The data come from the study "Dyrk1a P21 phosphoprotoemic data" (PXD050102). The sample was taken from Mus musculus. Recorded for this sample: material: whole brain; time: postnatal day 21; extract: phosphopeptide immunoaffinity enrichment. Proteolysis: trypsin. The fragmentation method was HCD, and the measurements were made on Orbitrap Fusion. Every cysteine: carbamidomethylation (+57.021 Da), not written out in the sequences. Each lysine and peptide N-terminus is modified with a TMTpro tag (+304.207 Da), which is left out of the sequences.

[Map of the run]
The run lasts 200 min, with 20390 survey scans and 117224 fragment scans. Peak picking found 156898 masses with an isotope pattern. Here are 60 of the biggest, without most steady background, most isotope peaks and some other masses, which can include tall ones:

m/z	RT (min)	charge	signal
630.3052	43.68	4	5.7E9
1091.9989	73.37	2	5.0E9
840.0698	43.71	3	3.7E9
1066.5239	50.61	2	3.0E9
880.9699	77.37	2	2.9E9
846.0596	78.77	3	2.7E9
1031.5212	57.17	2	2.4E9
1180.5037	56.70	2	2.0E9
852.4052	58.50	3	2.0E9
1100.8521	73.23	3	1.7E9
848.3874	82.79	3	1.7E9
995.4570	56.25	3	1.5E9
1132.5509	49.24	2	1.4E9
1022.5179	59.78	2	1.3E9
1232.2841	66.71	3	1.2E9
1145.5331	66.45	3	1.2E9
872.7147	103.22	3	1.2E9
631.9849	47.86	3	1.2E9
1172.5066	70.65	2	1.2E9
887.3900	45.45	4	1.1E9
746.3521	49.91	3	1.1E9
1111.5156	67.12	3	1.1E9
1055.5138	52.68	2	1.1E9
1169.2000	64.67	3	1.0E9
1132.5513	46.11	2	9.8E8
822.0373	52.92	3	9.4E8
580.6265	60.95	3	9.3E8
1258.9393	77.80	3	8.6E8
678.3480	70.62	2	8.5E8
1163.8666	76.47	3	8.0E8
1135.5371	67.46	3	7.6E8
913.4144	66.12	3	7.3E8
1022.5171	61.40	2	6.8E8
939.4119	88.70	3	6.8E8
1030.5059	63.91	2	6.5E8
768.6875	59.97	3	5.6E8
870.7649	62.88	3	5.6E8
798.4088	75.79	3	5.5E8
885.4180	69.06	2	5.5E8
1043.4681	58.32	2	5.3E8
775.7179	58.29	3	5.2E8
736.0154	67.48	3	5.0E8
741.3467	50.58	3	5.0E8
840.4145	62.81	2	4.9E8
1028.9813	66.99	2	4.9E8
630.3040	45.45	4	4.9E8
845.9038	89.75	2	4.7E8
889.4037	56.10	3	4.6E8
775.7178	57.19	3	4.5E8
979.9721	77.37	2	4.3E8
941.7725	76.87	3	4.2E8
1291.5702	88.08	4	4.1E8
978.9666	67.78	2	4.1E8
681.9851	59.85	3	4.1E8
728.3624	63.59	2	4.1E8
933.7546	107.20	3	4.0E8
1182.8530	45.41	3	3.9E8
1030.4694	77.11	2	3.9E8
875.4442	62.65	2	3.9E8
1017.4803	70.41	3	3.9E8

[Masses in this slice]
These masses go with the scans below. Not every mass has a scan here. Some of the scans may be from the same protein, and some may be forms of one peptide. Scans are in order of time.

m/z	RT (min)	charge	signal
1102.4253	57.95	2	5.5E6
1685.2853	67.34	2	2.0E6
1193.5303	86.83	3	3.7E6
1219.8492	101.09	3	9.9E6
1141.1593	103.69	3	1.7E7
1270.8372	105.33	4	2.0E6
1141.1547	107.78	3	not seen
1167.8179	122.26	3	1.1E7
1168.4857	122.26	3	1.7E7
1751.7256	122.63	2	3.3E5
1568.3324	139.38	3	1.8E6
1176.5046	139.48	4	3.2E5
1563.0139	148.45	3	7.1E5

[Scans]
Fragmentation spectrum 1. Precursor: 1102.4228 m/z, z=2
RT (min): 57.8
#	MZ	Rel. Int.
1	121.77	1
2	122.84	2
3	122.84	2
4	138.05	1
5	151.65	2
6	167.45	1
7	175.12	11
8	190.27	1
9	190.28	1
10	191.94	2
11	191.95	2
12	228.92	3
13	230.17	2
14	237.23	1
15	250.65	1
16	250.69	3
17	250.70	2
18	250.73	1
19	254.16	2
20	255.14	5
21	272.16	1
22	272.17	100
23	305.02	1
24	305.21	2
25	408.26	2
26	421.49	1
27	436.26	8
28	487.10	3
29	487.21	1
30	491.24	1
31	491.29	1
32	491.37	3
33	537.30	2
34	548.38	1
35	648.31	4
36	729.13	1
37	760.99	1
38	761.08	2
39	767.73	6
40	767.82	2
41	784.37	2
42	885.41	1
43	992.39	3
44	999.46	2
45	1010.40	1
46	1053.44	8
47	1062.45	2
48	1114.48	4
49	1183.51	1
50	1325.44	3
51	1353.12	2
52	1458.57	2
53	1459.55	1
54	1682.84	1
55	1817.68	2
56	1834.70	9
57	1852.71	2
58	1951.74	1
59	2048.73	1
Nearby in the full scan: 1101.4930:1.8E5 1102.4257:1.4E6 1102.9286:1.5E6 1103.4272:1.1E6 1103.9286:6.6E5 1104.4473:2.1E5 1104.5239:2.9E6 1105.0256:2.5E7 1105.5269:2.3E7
Marked peaks:
mz,ion
175.12,y1 +R
272.17,y2 +P
648.31,y5 +FND
436.26,b1 +M
537.30,b2 +T
784.37,b4 +SC
885.41,b5 +T
999.46,b6 +N
1114.48,b7 +D
254.16,y2-H2O
255.14,y2-NH3
992.39,y8-H3PO4
1183.51,b8-H3PO4
1458.57,b10-H3PO4
1834.70,b13-H3PO4
408.26,a1
1053.44,parent-H3PO4^2+
305.21,intact tag
Possible peptides:
  MTSCTNDS(+79.97)CDFNDPR	high

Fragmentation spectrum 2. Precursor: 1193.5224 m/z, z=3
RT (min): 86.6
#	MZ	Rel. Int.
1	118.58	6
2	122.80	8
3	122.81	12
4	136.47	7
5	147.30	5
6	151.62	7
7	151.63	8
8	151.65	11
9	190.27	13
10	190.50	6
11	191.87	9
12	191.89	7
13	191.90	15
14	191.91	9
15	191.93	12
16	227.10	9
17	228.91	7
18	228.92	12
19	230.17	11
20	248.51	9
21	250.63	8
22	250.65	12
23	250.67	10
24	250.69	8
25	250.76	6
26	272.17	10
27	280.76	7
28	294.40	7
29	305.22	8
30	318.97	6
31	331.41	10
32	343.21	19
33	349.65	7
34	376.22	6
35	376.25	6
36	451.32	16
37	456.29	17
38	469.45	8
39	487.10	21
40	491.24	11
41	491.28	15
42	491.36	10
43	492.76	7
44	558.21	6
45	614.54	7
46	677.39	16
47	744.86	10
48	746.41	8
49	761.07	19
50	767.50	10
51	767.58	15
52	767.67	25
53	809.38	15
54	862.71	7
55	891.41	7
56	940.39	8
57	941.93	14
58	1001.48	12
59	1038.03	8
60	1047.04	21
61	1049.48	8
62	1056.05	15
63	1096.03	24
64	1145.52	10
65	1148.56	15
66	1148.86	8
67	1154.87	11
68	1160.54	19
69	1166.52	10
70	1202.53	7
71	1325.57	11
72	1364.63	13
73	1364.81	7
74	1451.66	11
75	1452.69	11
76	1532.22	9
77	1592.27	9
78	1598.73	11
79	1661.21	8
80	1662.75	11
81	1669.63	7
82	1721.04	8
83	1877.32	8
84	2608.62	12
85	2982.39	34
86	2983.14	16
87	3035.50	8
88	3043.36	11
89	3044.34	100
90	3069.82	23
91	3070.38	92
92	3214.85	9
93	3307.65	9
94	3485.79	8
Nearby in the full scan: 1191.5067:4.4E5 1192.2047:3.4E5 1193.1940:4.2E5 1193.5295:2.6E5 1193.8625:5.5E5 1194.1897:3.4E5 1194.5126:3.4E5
Marked peaks:
mz,ion
272.17,y2 +PR
343.21,y3 +A
456.29,y4 +I
1001.48,y9
1148.56,y10 +F
1364.63,y12 +SE
1451.66,y13 +S
1598.73,y14 +F
677.39,b3 +RTD
746.41,b4-H3PO4
492.76,b6-H3PO4^2+
744.86,b11-H3PO4^2+
809.38,b12-H3PO4^2+
1166.52,b18-H3PO4^2+
1160.54,parent-H3PO4^3+
305.22,intact tag
Possible peptides:
  RTDS(+79.97)THSSNESEYTFSSEFAETEDIAPR picked at isotope +1	low
  RTDST(+79.97)HSSNESEYTFSSEFAETEDIAPR picked at isotope +1	very low
  RTDSTHSSNES(+79.97)EYTFSSEFAETEDIAPR picked at isotope +1	very low

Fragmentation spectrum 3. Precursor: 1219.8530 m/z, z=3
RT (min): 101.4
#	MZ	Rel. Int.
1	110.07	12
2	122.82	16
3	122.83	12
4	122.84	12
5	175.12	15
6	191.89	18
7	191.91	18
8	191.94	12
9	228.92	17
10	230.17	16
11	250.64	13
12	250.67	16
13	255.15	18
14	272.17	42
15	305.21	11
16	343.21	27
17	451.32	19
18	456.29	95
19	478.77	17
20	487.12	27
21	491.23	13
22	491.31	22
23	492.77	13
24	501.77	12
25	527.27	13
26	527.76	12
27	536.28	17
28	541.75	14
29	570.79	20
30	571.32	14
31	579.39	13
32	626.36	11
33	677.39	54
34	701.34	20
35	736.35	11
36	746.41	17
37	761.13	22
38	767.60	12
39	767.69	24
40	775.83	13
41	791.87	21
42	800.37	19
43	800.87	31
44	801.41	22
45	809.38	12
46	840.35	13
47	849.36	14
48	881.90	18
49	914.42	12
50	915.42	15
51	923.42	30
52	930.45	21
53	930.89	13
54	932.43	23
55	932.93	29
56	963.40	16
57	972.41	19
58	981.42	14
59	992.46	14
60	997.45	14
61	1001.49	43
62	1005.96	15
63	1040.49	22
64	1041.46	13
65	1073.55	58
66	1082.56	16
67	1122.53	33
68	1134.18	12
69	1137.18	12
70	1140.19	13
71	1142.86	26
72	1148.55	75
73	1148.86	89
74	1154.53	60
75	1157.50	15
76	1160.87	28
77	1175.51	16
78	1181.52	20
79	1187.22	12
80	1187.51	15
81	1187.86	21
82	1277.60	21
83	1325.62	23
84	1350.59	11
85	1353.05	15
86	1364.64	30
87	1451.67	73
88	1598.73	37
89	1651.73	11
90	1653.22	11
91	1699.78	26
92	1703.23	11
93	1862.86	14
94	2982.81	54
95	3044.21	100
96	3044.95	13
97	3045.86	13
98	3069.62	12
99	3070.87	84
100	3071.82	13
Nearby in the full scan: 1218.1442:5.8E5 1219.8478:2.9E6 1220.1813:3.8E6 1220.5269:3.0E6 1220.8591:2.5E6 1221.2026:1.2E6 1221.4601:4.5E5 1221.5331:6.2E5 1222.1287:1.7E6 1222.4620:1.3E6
Marked peaks:
mz,ion
175.12,y1 +R
272.17,y2 +P
343.21,y3 +A
456.29,y4 +I
571.32,y5 +D
801.41,y7 +TE
930.45,y8 +E
1001.49,y9 +A
1148.55,y10 +F
1277.60,y11 +E
1364.64,y12 +S
1451.67,y13 +S
1598.73,y14 +F
1699.78,y15 +T
1862.86,y16 +Y
677.39,b3 +RTD
541.75,b6^2+ +S(+79.97)TH
255.15,y2-NH3
923.42,y16-NH3^2+
746.41,b4-H3PO4
492.77,b6-H3PO4^2+
536.28,b7-H3PO4^2+
701.34,b10-H3PO4^2+
849.36,b12-H3PO4^2+
930.89,b13-H3PO4^2+
981.42,b14-H3PO4^2+
110.07,imm H
305.21,intact tag
Possible peptides:
  RTDS(+79.97)THSSNES(+79.97)EYTFSSEFAETEDIAPR	low
  RTDST(+79.97)HSSNES(+79.97)EYTFSSEFAETEDIAPR	very low
  RTDSTHS(+79.97)SNES(+79.97)EYTFSSEFAETEDIAPR	very low

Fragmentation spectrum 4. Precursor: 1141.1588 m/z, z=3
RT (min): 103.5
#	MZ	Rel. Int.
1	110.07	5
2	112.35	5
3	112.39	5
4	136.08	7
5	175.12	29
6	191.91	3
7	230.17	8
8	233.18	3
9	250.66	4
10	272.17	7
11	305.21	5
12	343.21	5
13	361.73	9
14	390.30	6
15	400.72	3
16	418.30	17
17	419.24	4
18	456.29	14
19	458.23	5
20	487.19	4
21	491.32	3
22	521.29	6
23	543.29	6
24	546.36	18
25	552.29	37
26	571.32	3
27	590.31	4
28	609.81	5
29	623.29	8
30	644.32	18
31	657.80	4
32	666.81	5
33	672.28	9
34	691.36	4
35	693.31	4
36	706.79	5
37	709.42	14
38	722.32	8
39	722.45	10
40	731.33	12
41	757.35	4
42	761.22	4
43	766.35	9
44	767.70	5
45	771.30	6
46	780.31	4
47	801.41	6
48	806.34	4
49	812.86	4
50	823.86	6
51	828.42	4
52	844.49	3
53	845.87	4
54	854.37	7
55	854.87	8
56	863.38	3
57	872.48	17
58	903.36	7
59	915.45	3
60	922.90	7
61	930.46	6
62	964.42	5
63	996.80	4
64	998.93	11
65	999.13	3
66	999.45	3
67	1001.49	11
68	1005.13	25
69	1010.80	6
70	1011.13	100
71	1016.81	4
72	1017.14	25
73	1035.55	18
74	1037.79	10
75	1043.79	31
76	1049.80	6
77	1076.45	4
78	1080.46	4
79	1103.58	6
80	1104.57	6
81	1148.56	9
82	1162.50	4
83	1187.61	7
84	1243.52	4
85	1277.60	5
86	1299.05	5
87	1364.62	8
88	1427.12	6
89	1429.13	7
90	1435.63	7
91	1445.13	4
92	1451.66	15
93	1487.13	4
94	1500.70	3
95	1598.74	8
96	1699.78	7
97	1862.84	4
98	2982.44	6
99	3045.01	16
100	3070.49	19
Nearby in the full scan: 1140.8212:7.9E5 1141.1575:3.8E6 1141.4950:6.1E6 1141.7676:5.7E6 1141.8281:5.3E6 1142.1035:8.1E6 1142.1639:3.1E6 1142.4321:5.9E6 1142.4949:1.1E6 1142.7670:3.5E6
Marked peaks:
mz,ion
175.12,y1 +R
272.17,y2 +P
343.21,y3 +A
456.29,y4 +I
571.32,y5 +D
801.41,y7 +TE
930.46,y8 +E
1001.49,y9 +A
1148.56,y10 +F
1277.60,y11 +E
1364.62,y12 +S
1451.66,y13 +S
1598.74,y14 +F
1699.78,y15 +T
1862.84,y16 +Y
521.29,b2 +TD
672.28,b9^2+
780.31,b11^2+ +SE
590.31,b3-H3PO4
691.36,b4-H3PO4
828.42,b5-H3PO4
915.45,b6-H3PO4
458.23,b6-H3PO4^2+
623.29,b9-H3PO4^2+
666.81,b10-H3PO4^2+
706.79,b10-H2O^2+
731.33,b11-H3PO4^2+
771.30,b11-H2O^2+
812.86,b12-H3PO4^2+
863.38,b13-H3PO4^2+
903.36,b13-H2O^2+
110.07,imm H
136.08,imm Y
305.21,intact tag
Possible peptides:
  TDS(+79.97)THSSNESEYTFSSEFAETEDIAPR	medium
  TDST(+79.97)HSSNESEYTFSSEFAETEDIAPR	very low
  TDSTHS(+79.97)SNESEYTFSSEFAETEDIAPR	very low

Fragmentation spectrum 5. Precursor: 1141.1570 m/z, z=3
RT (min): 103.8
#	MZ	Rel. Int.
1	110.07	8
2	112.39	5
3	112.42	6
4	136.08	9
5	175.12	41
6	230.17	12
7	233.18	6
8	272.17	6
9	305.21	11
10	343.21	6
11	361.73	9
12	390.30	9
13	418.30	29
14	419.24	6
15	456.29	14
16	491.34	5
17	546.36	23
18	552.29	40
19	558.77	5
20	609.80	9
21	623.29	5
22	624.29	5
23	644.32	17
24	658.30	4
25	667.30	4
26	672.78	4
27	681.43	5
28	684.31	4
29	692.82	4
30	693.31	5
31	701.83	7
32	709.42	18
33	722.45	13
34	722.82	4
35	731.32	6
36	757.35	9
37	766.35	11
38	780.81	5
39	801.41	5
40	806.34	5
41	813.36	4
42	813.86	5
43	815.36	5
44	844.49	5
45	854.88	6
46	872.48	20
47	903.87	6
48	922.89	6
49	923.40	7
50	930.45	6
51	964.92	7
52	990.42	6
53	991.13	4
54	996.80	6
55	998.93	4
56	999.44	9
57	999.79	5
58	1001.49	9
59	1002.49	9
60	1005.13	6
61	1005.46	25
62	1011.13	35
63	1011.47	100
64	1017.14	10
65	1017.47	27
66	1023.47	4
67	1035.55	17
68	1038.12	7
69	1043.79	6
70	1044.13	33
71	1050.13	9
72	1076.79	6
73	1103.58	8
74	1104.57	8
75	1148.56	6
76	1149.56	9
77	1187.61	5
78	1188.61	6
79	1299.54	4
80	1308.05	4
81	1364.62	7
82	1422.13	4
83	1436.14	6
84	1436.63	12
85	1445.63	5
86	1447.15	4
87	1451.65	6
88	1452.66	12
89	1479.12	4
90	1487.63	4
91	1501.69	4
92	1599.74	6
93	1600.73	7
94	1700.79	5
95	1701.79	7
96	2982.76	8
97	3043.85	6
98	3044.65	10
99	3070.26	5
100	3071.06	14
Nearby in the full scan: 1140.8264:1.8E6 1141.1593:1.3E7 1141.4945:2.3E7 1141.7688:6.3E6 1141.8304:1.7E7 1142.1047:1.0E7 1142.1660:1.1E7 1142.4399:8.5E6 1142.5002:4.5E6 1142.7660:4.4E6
Marked peaks:
mz,ion
175.12,y1 +R
272.17,y2 +P
343.21,y3 +A
456.29,y4 +I
801.41,y7 +TED
930.45,y8 +E
1001.49,y9 +A
1148.56,y10 +F
1364.62,y12 +SE
1451.65,y13 +S
923.40,y16-NH3^2+
1308.05,y23-H3PO4^2+
1002.49,b7-H3PO4
558.77,b8-H3PO4^2+
623.29,b9-H3PO4^2+
731.32,b11-H3PO4^2+
903.87,b13-NH3^2+
110.07,imm H
136.08,imm Y
305.21,intact tag
Possible peptides:
  TDSTHS(+79.97)SNESEYTFSSEFAETEDIAPR	low
  T(+79.97)DSTHSSNESEYTFSSEFAETEDIAPR	very low
  TDST(+79.97)HSSNESEYTFSSEFAETEDIAPR	very low
  TDSTHSS(+79.97)NESEYTFSSEFAETEDIAPR	very low

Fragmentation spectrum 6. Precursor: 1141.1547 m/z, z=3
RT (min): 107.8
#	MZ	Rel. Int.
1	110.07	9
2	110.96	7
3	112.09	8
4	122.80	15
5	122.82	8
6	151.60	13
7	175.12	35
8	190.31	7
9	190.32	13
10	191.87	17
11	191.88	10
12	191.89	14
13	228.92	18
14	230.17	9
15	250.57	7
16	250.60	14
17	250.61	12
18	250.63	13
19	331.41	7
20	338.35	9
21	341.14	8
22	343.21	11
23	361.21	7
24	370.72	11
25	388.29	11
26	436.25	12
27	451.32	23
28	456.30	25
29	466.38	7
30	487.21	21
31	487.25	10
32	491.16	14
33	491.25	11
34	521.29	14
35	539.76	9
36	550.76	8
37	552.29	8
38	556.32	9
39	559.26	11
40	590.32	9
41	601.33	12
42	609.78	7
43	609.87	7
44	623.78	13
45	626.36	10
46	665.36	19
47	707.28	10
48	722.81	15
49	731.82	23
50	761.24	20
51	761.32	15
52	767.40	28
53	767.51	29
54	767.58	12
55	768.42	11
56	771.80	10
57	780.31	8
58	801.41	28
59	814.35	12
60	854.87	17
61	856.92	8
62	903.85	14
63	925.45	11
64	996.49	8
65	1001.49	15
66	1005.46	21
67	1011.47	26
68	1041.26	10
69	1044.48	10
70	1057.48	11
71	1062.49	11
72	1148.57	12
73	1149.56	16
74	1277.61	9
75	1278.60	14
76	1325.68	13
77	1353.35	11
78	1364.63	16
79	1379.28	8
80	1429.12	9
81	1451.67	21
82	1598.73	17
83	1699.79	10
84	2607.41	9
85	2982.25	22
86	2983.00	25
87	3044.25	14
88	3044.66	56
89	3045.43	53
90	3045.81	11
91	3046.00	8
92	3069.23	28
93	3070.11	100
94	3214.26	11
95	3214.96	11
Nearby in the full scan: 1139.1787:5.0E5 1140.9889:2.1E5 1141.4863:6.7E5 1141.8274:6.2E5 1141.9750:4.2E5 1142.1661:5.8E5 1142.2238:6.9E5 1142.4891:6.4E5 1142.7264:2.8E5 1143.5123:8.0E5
Marked peaks:
mz,ion
175.12,y1 +R
343.21,y3 +AP
456.30,y4 +I
801.41,y7 +TED
1001.49,y9 +AE
1148.57,y10 +F
1277.61,y11 +E
1364.63,y12 +S
1451.67,y13 +S
1598.73,y14 +F
1699.79,y15 +T
521.29,b2 +TD
780.31,b11^2+
590.32,b3-H3PO4
707.28,b10-NH3^2+
771.80,b11-NH3^2+
903.85,b13-NH3^2+
110.07,imm H
112.09,imm R-NH3
1149.56,y10 isotope
Possible peptides:
  TDS(+79.97)THSSNESEYTFSSEFAETEDIAPR	low
  TDSTHS(+79.97)SNESEYTFSSEFAETEDIAPR	very low
  TDST(+79.97)HSSNESEYTFSSEFAETEDIAPR	very low
  TDSTHSS(+79.97)NESEYTFSSEFAETEDIAPR	very low

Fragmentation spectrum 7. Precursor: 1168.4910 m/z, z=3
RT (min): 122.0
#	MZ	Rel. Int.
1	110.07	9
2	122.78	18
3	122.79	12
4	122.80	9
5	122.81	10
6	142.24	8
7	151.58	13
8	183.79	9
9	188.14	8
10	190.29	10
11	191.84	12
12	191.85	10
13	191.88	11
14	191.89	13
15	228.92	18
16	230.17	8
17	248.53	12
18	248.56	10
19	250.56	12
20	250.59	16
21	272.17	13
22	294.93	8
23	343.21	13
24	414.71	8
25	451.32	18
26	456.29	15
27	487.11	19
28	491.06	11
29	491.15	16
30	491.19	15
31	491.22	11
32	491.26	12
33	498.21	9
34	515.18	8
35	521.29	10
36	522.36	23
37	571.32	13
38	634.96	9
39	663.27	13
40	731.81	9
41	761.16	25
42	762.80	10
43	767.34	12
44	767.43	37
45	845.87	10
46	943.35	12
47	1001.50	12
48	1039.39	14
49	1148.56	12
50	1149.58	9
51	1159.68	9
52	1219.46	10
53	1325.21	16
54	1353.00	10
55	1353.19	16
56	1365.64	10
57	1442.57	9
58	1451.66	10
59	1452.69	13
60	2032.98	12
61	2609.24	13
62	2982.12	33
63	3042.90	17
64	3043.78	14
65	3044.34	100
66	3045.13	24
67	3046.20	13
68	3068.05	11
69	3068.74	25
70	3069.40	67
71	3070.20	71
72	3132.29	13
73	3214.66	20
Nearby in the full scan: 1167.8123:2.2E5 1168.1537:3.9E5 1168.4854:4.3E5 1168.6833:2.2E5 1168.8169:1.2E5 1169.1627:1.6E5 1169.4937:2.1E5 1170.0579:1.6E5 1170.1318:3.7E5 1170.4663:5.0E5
Marked peaks:
mz,ion
272.17,y2 +PR
343.21,y3 +A
456.29,y4 +I
571.32,y5 +D
1001.50,y9
1148.56,y10 +F
1451.66,y13 +SSE
521.29,b2 +TD
414.71,b5-H3PO4^2+
498.21,b6-H3PO4^2+
663.27,b9-H3PO4^2+
943.35,b13-H2O^2+
3132.29,b25-H3PO4
110.07,imm H
Possible peptides:
  TDS(+79.97)THS(+79.97)SNESEYTFSSEFAETEDIAPR picked at isotope +2	low
  TDST(+79.97)HS(+79.97)SNESEYTFSSEFAETEDIAPR picked at isotope +2	low

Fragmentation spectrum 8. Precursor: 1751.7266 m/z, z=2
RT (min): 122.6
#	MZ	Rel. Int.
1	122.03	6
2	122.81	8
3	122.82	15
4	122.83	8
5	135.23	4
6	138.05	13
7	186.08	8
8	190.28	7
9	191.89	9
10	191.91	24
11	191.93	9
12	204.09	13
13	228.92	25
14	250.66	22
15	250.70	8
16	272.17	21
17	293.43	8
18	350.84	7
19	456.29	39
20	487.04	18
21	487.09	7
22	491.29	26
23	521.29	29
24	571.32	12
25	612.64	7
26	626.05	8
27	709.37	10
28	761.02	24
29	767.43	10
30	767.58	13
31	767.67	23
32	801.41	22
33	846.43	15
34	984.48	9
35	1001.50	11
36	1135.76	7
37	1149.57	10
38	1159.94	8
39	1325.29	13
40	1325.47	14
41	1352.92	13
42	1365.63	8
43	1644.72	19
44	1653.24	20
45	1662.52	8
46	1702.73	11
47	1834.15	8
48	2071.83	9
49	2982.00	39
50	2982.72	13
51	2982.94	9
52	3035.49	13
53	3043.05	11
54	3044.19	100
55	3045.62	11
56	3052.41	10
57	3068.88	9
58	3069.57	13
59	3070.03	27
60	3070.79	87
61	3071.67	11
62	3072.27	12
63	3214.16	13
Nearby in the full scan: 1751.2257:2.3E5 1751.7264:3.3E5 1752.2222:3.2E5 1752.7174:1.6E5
Marked peaks:
mz,ion
272.17,y2 +PR
456.29,y4 +IA
571.32,y5 +D
801.41,y7 +TE
1001.50,y9 +AE
521.29,b2 +TD
709.37,b4 +ST
846.43,b5 +H
984.48,y9-NH3
Possible peptides:
  TDSTHS(+79.97)SNESEYTFSS(+79.97)EFAETEDIAPR picked at isotope +1	very low
  TDSTHS(+79.97)SNES(+79.97)EYTFSSEFAETEDIAPR picked at isotope +1	very low
  TDSTHS(+79.97)S(+79.97)NESEYTFSSEFAETEDIAPR picked at isotope +1	very low
  TDSTHSS(+79.97)NESEYTFSS(+79.97)EFAETEDIAPR picked at isotope +1	very low

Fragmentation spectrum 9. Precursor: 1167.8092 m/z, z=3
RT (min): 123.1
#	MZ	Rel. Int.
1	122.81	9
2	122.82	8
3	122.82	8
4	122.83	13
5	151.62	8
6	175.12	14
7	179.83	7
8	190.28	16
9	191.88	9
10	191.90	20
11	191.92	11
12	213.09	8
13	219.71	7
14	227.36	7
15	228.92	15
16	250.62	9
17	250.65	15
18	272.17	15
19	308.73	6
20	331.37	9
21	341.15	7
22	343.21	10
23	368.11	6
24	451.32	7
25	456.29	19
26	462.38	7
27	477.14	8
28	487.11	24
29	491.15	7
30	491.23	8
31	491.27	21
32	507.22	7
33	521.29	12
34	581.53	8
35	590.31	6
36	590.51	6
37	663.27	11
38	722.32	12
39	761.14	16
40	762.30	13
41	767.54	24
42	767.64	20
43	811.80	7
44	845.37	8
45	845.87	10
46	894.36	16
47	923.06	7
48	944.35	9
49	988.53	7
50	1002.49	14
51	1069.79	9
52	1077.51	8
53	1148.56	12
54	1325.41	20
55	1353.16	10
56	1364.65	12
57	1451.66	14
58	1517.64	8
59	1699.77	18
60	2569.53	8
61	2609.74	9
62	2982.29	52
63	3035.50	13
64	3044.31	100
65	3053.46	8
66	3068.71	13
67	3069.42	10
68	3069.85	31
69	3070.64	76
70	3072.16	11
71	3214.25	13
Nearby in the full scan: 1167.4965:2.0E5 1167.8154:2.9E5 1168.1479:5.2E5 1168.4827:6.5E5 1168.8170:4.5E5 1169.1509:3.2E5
Marked peaks:
mz,ion
175.12,y1 +R
272.17,y2 +P
343.21,y3 +A
456.29,y4 +I
1148.56,y10
1364.65,y12 +SE
1451.66,y13 +S
1699.77,y15 +TF
521.29,b2 +TD
507.22,b6^2+
590.31,b3-H3PO4
663.27,b9-H3PO4^2+
Possible peptides:
  TDS(+79.97)THSS(+79.97)NESEYTFSSEFAETEDIAPR	very low
  TDS(+79.97)THS(+79.97)SNESEYTFSSEFAETEDIAPR	very low
  TDST(+79.97)HSS(+79.97)NESEYTFSSEFAETEDIAPR	very low
  TDSTHS(+79.97)S(+79.97)NESEYTFSSEFAETEDIAPR	very low

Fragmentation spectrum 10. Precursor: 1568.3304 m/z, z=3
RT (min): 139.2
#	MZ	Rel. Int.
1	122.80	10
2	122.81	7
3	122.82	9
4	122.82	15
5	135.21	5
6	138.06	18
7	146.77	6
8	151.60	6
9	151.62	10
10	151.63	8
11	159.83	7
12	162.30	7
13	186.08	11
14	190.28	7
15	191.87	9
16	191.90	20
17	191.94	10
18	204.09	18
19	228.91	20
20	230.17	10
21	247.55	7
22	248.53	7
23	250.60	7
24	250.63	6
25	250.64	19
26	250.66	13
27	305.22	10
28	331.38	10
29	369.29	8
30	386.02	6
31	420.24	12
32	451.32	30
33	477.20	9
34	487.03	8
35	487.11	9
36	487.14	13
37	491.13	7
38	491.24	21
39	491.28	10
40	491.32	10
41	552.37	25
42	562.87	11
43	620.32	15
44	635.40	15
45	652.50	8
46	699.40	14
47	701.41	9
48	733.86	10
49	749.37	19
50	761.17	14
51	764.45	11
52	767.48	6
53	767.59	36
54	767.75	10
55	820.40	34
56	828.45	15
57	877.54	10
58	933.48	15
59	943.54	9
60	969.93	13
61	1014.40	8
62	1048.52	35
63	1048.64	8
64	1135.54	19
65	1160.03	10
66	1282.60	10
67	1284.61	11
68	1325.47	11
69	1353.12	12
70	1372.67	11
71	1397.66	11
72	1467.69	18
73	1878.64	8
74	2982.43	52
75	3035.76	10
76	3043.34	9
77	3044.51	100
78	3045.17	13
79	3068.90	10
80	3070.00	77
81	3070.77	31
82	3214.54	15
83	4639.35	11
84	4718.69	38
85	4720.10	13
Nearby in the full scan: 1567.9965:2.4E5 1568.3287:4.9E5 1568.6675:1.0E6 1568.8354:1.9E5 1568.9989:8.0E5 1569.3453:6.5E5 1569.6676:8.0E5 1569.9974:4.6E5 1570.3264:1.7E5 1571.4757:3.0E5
Marked peaks:
mz,ion
451.32,y1 +K
552.37,y2 +T
699.40,y3 +M(+15.99)
828.45,y4 +E
420.24,b1 +D
491.28,b2 +A
620.32,b3 +E
749.37,b4 +E
820.40,b5 +A
933.48,b6 +L
1048.52,b7 +D
1135.54,b8 +S
1467.69,b12
635.40,y3-CH4SO
764.45,y4-CH4SO
877.54,y5-CH4SO
969.93,y16-H3PO4^2+
305.22,intact tag
Possible peptides:
  DAEEALDSFGGAPLDNSADDADADGPGDS(+79.97)GDGEDELEM(+15.99)TK	medium
  DAEEALDSFGGAPLDNS(+79.97)ADDADADGPGDSGDGEDELEM(+15.99)TK	very low

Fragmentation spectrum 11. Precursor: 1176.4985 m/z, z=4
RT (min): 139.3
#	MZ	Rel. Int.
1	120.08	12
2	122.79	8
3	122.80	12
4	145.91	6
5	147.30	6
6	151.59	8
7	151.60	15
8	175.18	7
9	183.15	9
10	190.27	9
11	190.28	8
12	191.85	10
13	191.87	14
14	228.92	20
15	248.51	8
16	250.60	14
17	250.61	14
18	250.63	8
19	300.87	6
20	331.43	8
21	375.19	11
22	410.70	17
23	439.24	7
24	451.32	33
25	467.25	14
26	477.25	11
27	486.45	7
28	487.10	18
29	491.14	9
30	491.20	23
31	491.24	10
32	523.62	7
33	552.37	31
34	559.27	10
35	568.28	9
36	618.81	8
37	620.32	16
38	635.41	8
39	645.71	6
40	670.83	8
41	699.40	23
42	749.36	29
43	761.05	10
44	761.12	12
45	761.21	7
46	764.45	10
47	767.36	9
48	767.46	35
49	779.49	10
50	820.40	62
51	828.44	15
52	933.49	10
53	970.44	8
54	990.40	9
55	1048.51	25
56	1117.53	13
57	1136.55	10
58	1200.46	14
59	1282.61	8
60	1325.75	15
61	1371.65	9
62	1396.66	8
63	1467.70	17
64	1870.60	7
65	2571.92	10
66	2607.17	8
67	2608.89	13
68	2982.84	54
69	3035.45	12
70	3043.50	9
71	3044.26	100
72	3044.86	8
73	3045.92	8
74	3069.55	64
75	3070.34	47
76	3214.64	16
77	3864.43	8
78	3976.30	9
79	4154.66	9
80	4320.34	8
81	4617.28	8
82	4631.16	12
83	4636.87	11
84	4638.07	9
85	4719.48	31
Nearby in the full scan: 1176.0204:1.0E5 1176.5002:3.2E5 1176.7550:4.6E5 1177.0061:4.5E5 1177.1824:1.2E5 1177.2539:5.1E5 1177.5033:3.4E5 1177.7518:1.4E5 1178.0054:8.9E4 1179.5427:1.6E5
Marked peaks:
mz,ion
451.32,y1 +K
552.37,y2 +T
699.40,y3 +M(+15.99)
828.44,y4 +E
1371.65,y9
990.40,y15^2+
620.32,b3 +DAE
749.36,b4 +E
820.40,b5 +A
933.49,b6 +L
1048.51,b7 +D
1282.61,b9 +SF
1396.66,b11 +GG
1467.70,b12 +A
635.41,y3-CH4SO
764.45,y4-CH4SO
1117.53,b8-H2O
4154.66,b39-H3PO4
120.08,imm F
Possible peptides:
  DAEEALDSFGGAPLDNSADDADADGPGDS(+79.97)GDGEDELEM(+15.99)TK	low
  DAEEALDSFGGAPLDNS(+79.97)ADDADADGPGDSGDGEDELEM(+15.99)TK	very low

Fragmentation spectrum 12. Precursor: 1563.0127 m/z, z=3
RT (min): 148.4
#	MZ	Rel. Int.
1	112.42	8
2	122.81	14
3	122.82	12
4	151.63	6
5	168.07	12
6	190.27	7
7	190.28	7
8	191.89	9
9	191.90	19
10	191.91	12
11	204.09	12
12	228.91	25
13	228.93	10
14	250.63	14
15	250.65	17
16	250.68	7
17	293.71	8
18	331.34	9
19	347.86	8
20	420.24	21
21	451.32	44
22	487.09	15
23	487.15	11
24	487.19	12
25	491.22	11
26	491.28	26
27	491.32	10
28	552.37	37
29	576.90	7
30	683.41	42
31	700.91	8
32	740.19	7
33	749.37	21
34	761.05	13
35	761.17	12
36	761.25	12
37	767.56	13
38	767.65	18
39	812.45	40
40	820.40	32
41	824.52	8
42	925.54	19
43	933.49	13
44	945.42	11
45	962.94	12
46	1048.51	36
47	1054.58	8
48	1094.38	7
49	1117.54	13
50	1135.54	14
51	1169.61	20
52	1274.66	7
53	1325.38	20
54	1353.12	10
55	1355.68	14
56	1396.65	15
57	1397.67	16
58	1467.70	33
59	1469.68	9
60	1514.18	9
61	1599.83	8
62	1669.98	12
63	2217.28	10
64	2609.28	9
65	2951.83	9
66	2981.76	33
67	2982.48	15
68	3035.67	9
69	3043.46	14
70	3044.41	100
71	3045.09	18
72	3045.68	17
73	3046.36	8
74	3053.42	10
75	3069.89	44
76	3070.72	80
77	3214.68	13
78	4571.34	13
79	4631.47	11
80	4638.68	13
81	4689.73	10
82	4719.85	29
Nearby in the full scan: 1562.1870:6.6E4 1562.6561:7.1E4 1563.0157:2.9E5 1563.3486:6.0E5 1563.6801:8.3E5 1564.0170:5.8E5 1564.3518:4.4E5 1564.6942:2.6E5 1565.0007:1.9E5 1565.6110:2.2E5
Marked peaks:
mz,ion
451.32,y1 +K
552.37,y2 +T
683.41,y3 +M
812.45,y4 +E
925.54,y5 +L
1054.58,y6 +E
1169.61,y7 +D
1355.68,y9 +GE
420.24,b1 +D
491.28,b2 +A
749.37,b4 +EE
820.40,b5 +A
933.49,b6 +L
1048.51,b7 +D
1135.54,b8 +S
1396.65,b11 +FGG
1467.70,b12 +A
1117.54,b8-H2O
1397.67,b11 isotope
Possible peptides:
  DAEEALDSFGGAPLDNS(+79.97)ADDADADGPGDSGDGEDELEMTK	low
  DAEEALDSFGGAPLDNSADDADADGPGDS(+79.97)GDGEDELEMTK	low

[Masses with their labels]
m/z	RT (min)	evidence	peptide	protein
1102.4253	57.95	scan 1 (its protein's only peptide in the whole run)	MTSCTNDS(+79.97)CDFNDPR	Atp8a2 (rests on one peptide)
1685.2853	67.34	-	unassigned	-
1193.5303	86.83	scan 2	RTDS(+79.97)THSSNESEYTFSSEFAETEDIAPR picked at isotope +1 (uncertain)	Myo5a, if the peptide is right
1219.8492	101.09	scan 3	RTDS(+79.97)THSSNES(+79.97)EYTFSSEFAETEDIAPR (site uncertain)	Myo5a
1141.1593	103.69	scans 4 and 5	TDS(+79.97)THSSNESEYTFSSEFAETEDIAPR (site uncertain)	Myo5a
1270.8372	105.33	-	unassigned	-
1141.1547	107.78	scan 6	TDS(+79.97)THSSNESEYTFSSEFAETEDIAPR (site uncertain)	Myo5a
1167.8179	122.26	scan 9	TDS(+79.97)THSS(+79.97)NESEYTFSSEFAETEDIAPR (only a guess)	Myo5a, if the peptide is right
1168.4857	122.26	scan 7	TDS(+79.97)THS(+79.97)SNESEYTFSSEFAETEDIAPR picked at isotope +2 (only a guess)	Myo5a, if the peptide is right
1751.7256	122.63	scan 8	TDSTHS(+79.97)SNESEYTFSS(+79.97)EFAETEDIAPR picked at isotope +1 (only a guess)	Myo5a, if the peptide is right
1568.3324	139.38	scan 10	DAEEALDSFGGAPLDNSADDADADGPGDS(+79.97)GDGEDELEM(+15.99)TK (site uncertain)	Kcnc1
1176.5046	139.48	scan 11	DAEEALDSFGGAPLDNSADDADADGPGDS(+79.97)GDGEDELEM(+15.99)TK (site uncertain)	Kcnc1
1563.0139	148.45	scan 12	DAEEALDSFGGAPLDNS(+79.97)ADDADADGPGDSGDGEDELEMTK (site uncertain)	Kcnc1

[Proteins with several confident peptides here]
- Scans 3, 4, 5 and 6: 2 peptides of Unconventional myosin-Va (Myo5a, Q99104). These scans cover residues 1112-1139 of its 1853 residues. Scans 2, 7, 8 and 9 may belong here too.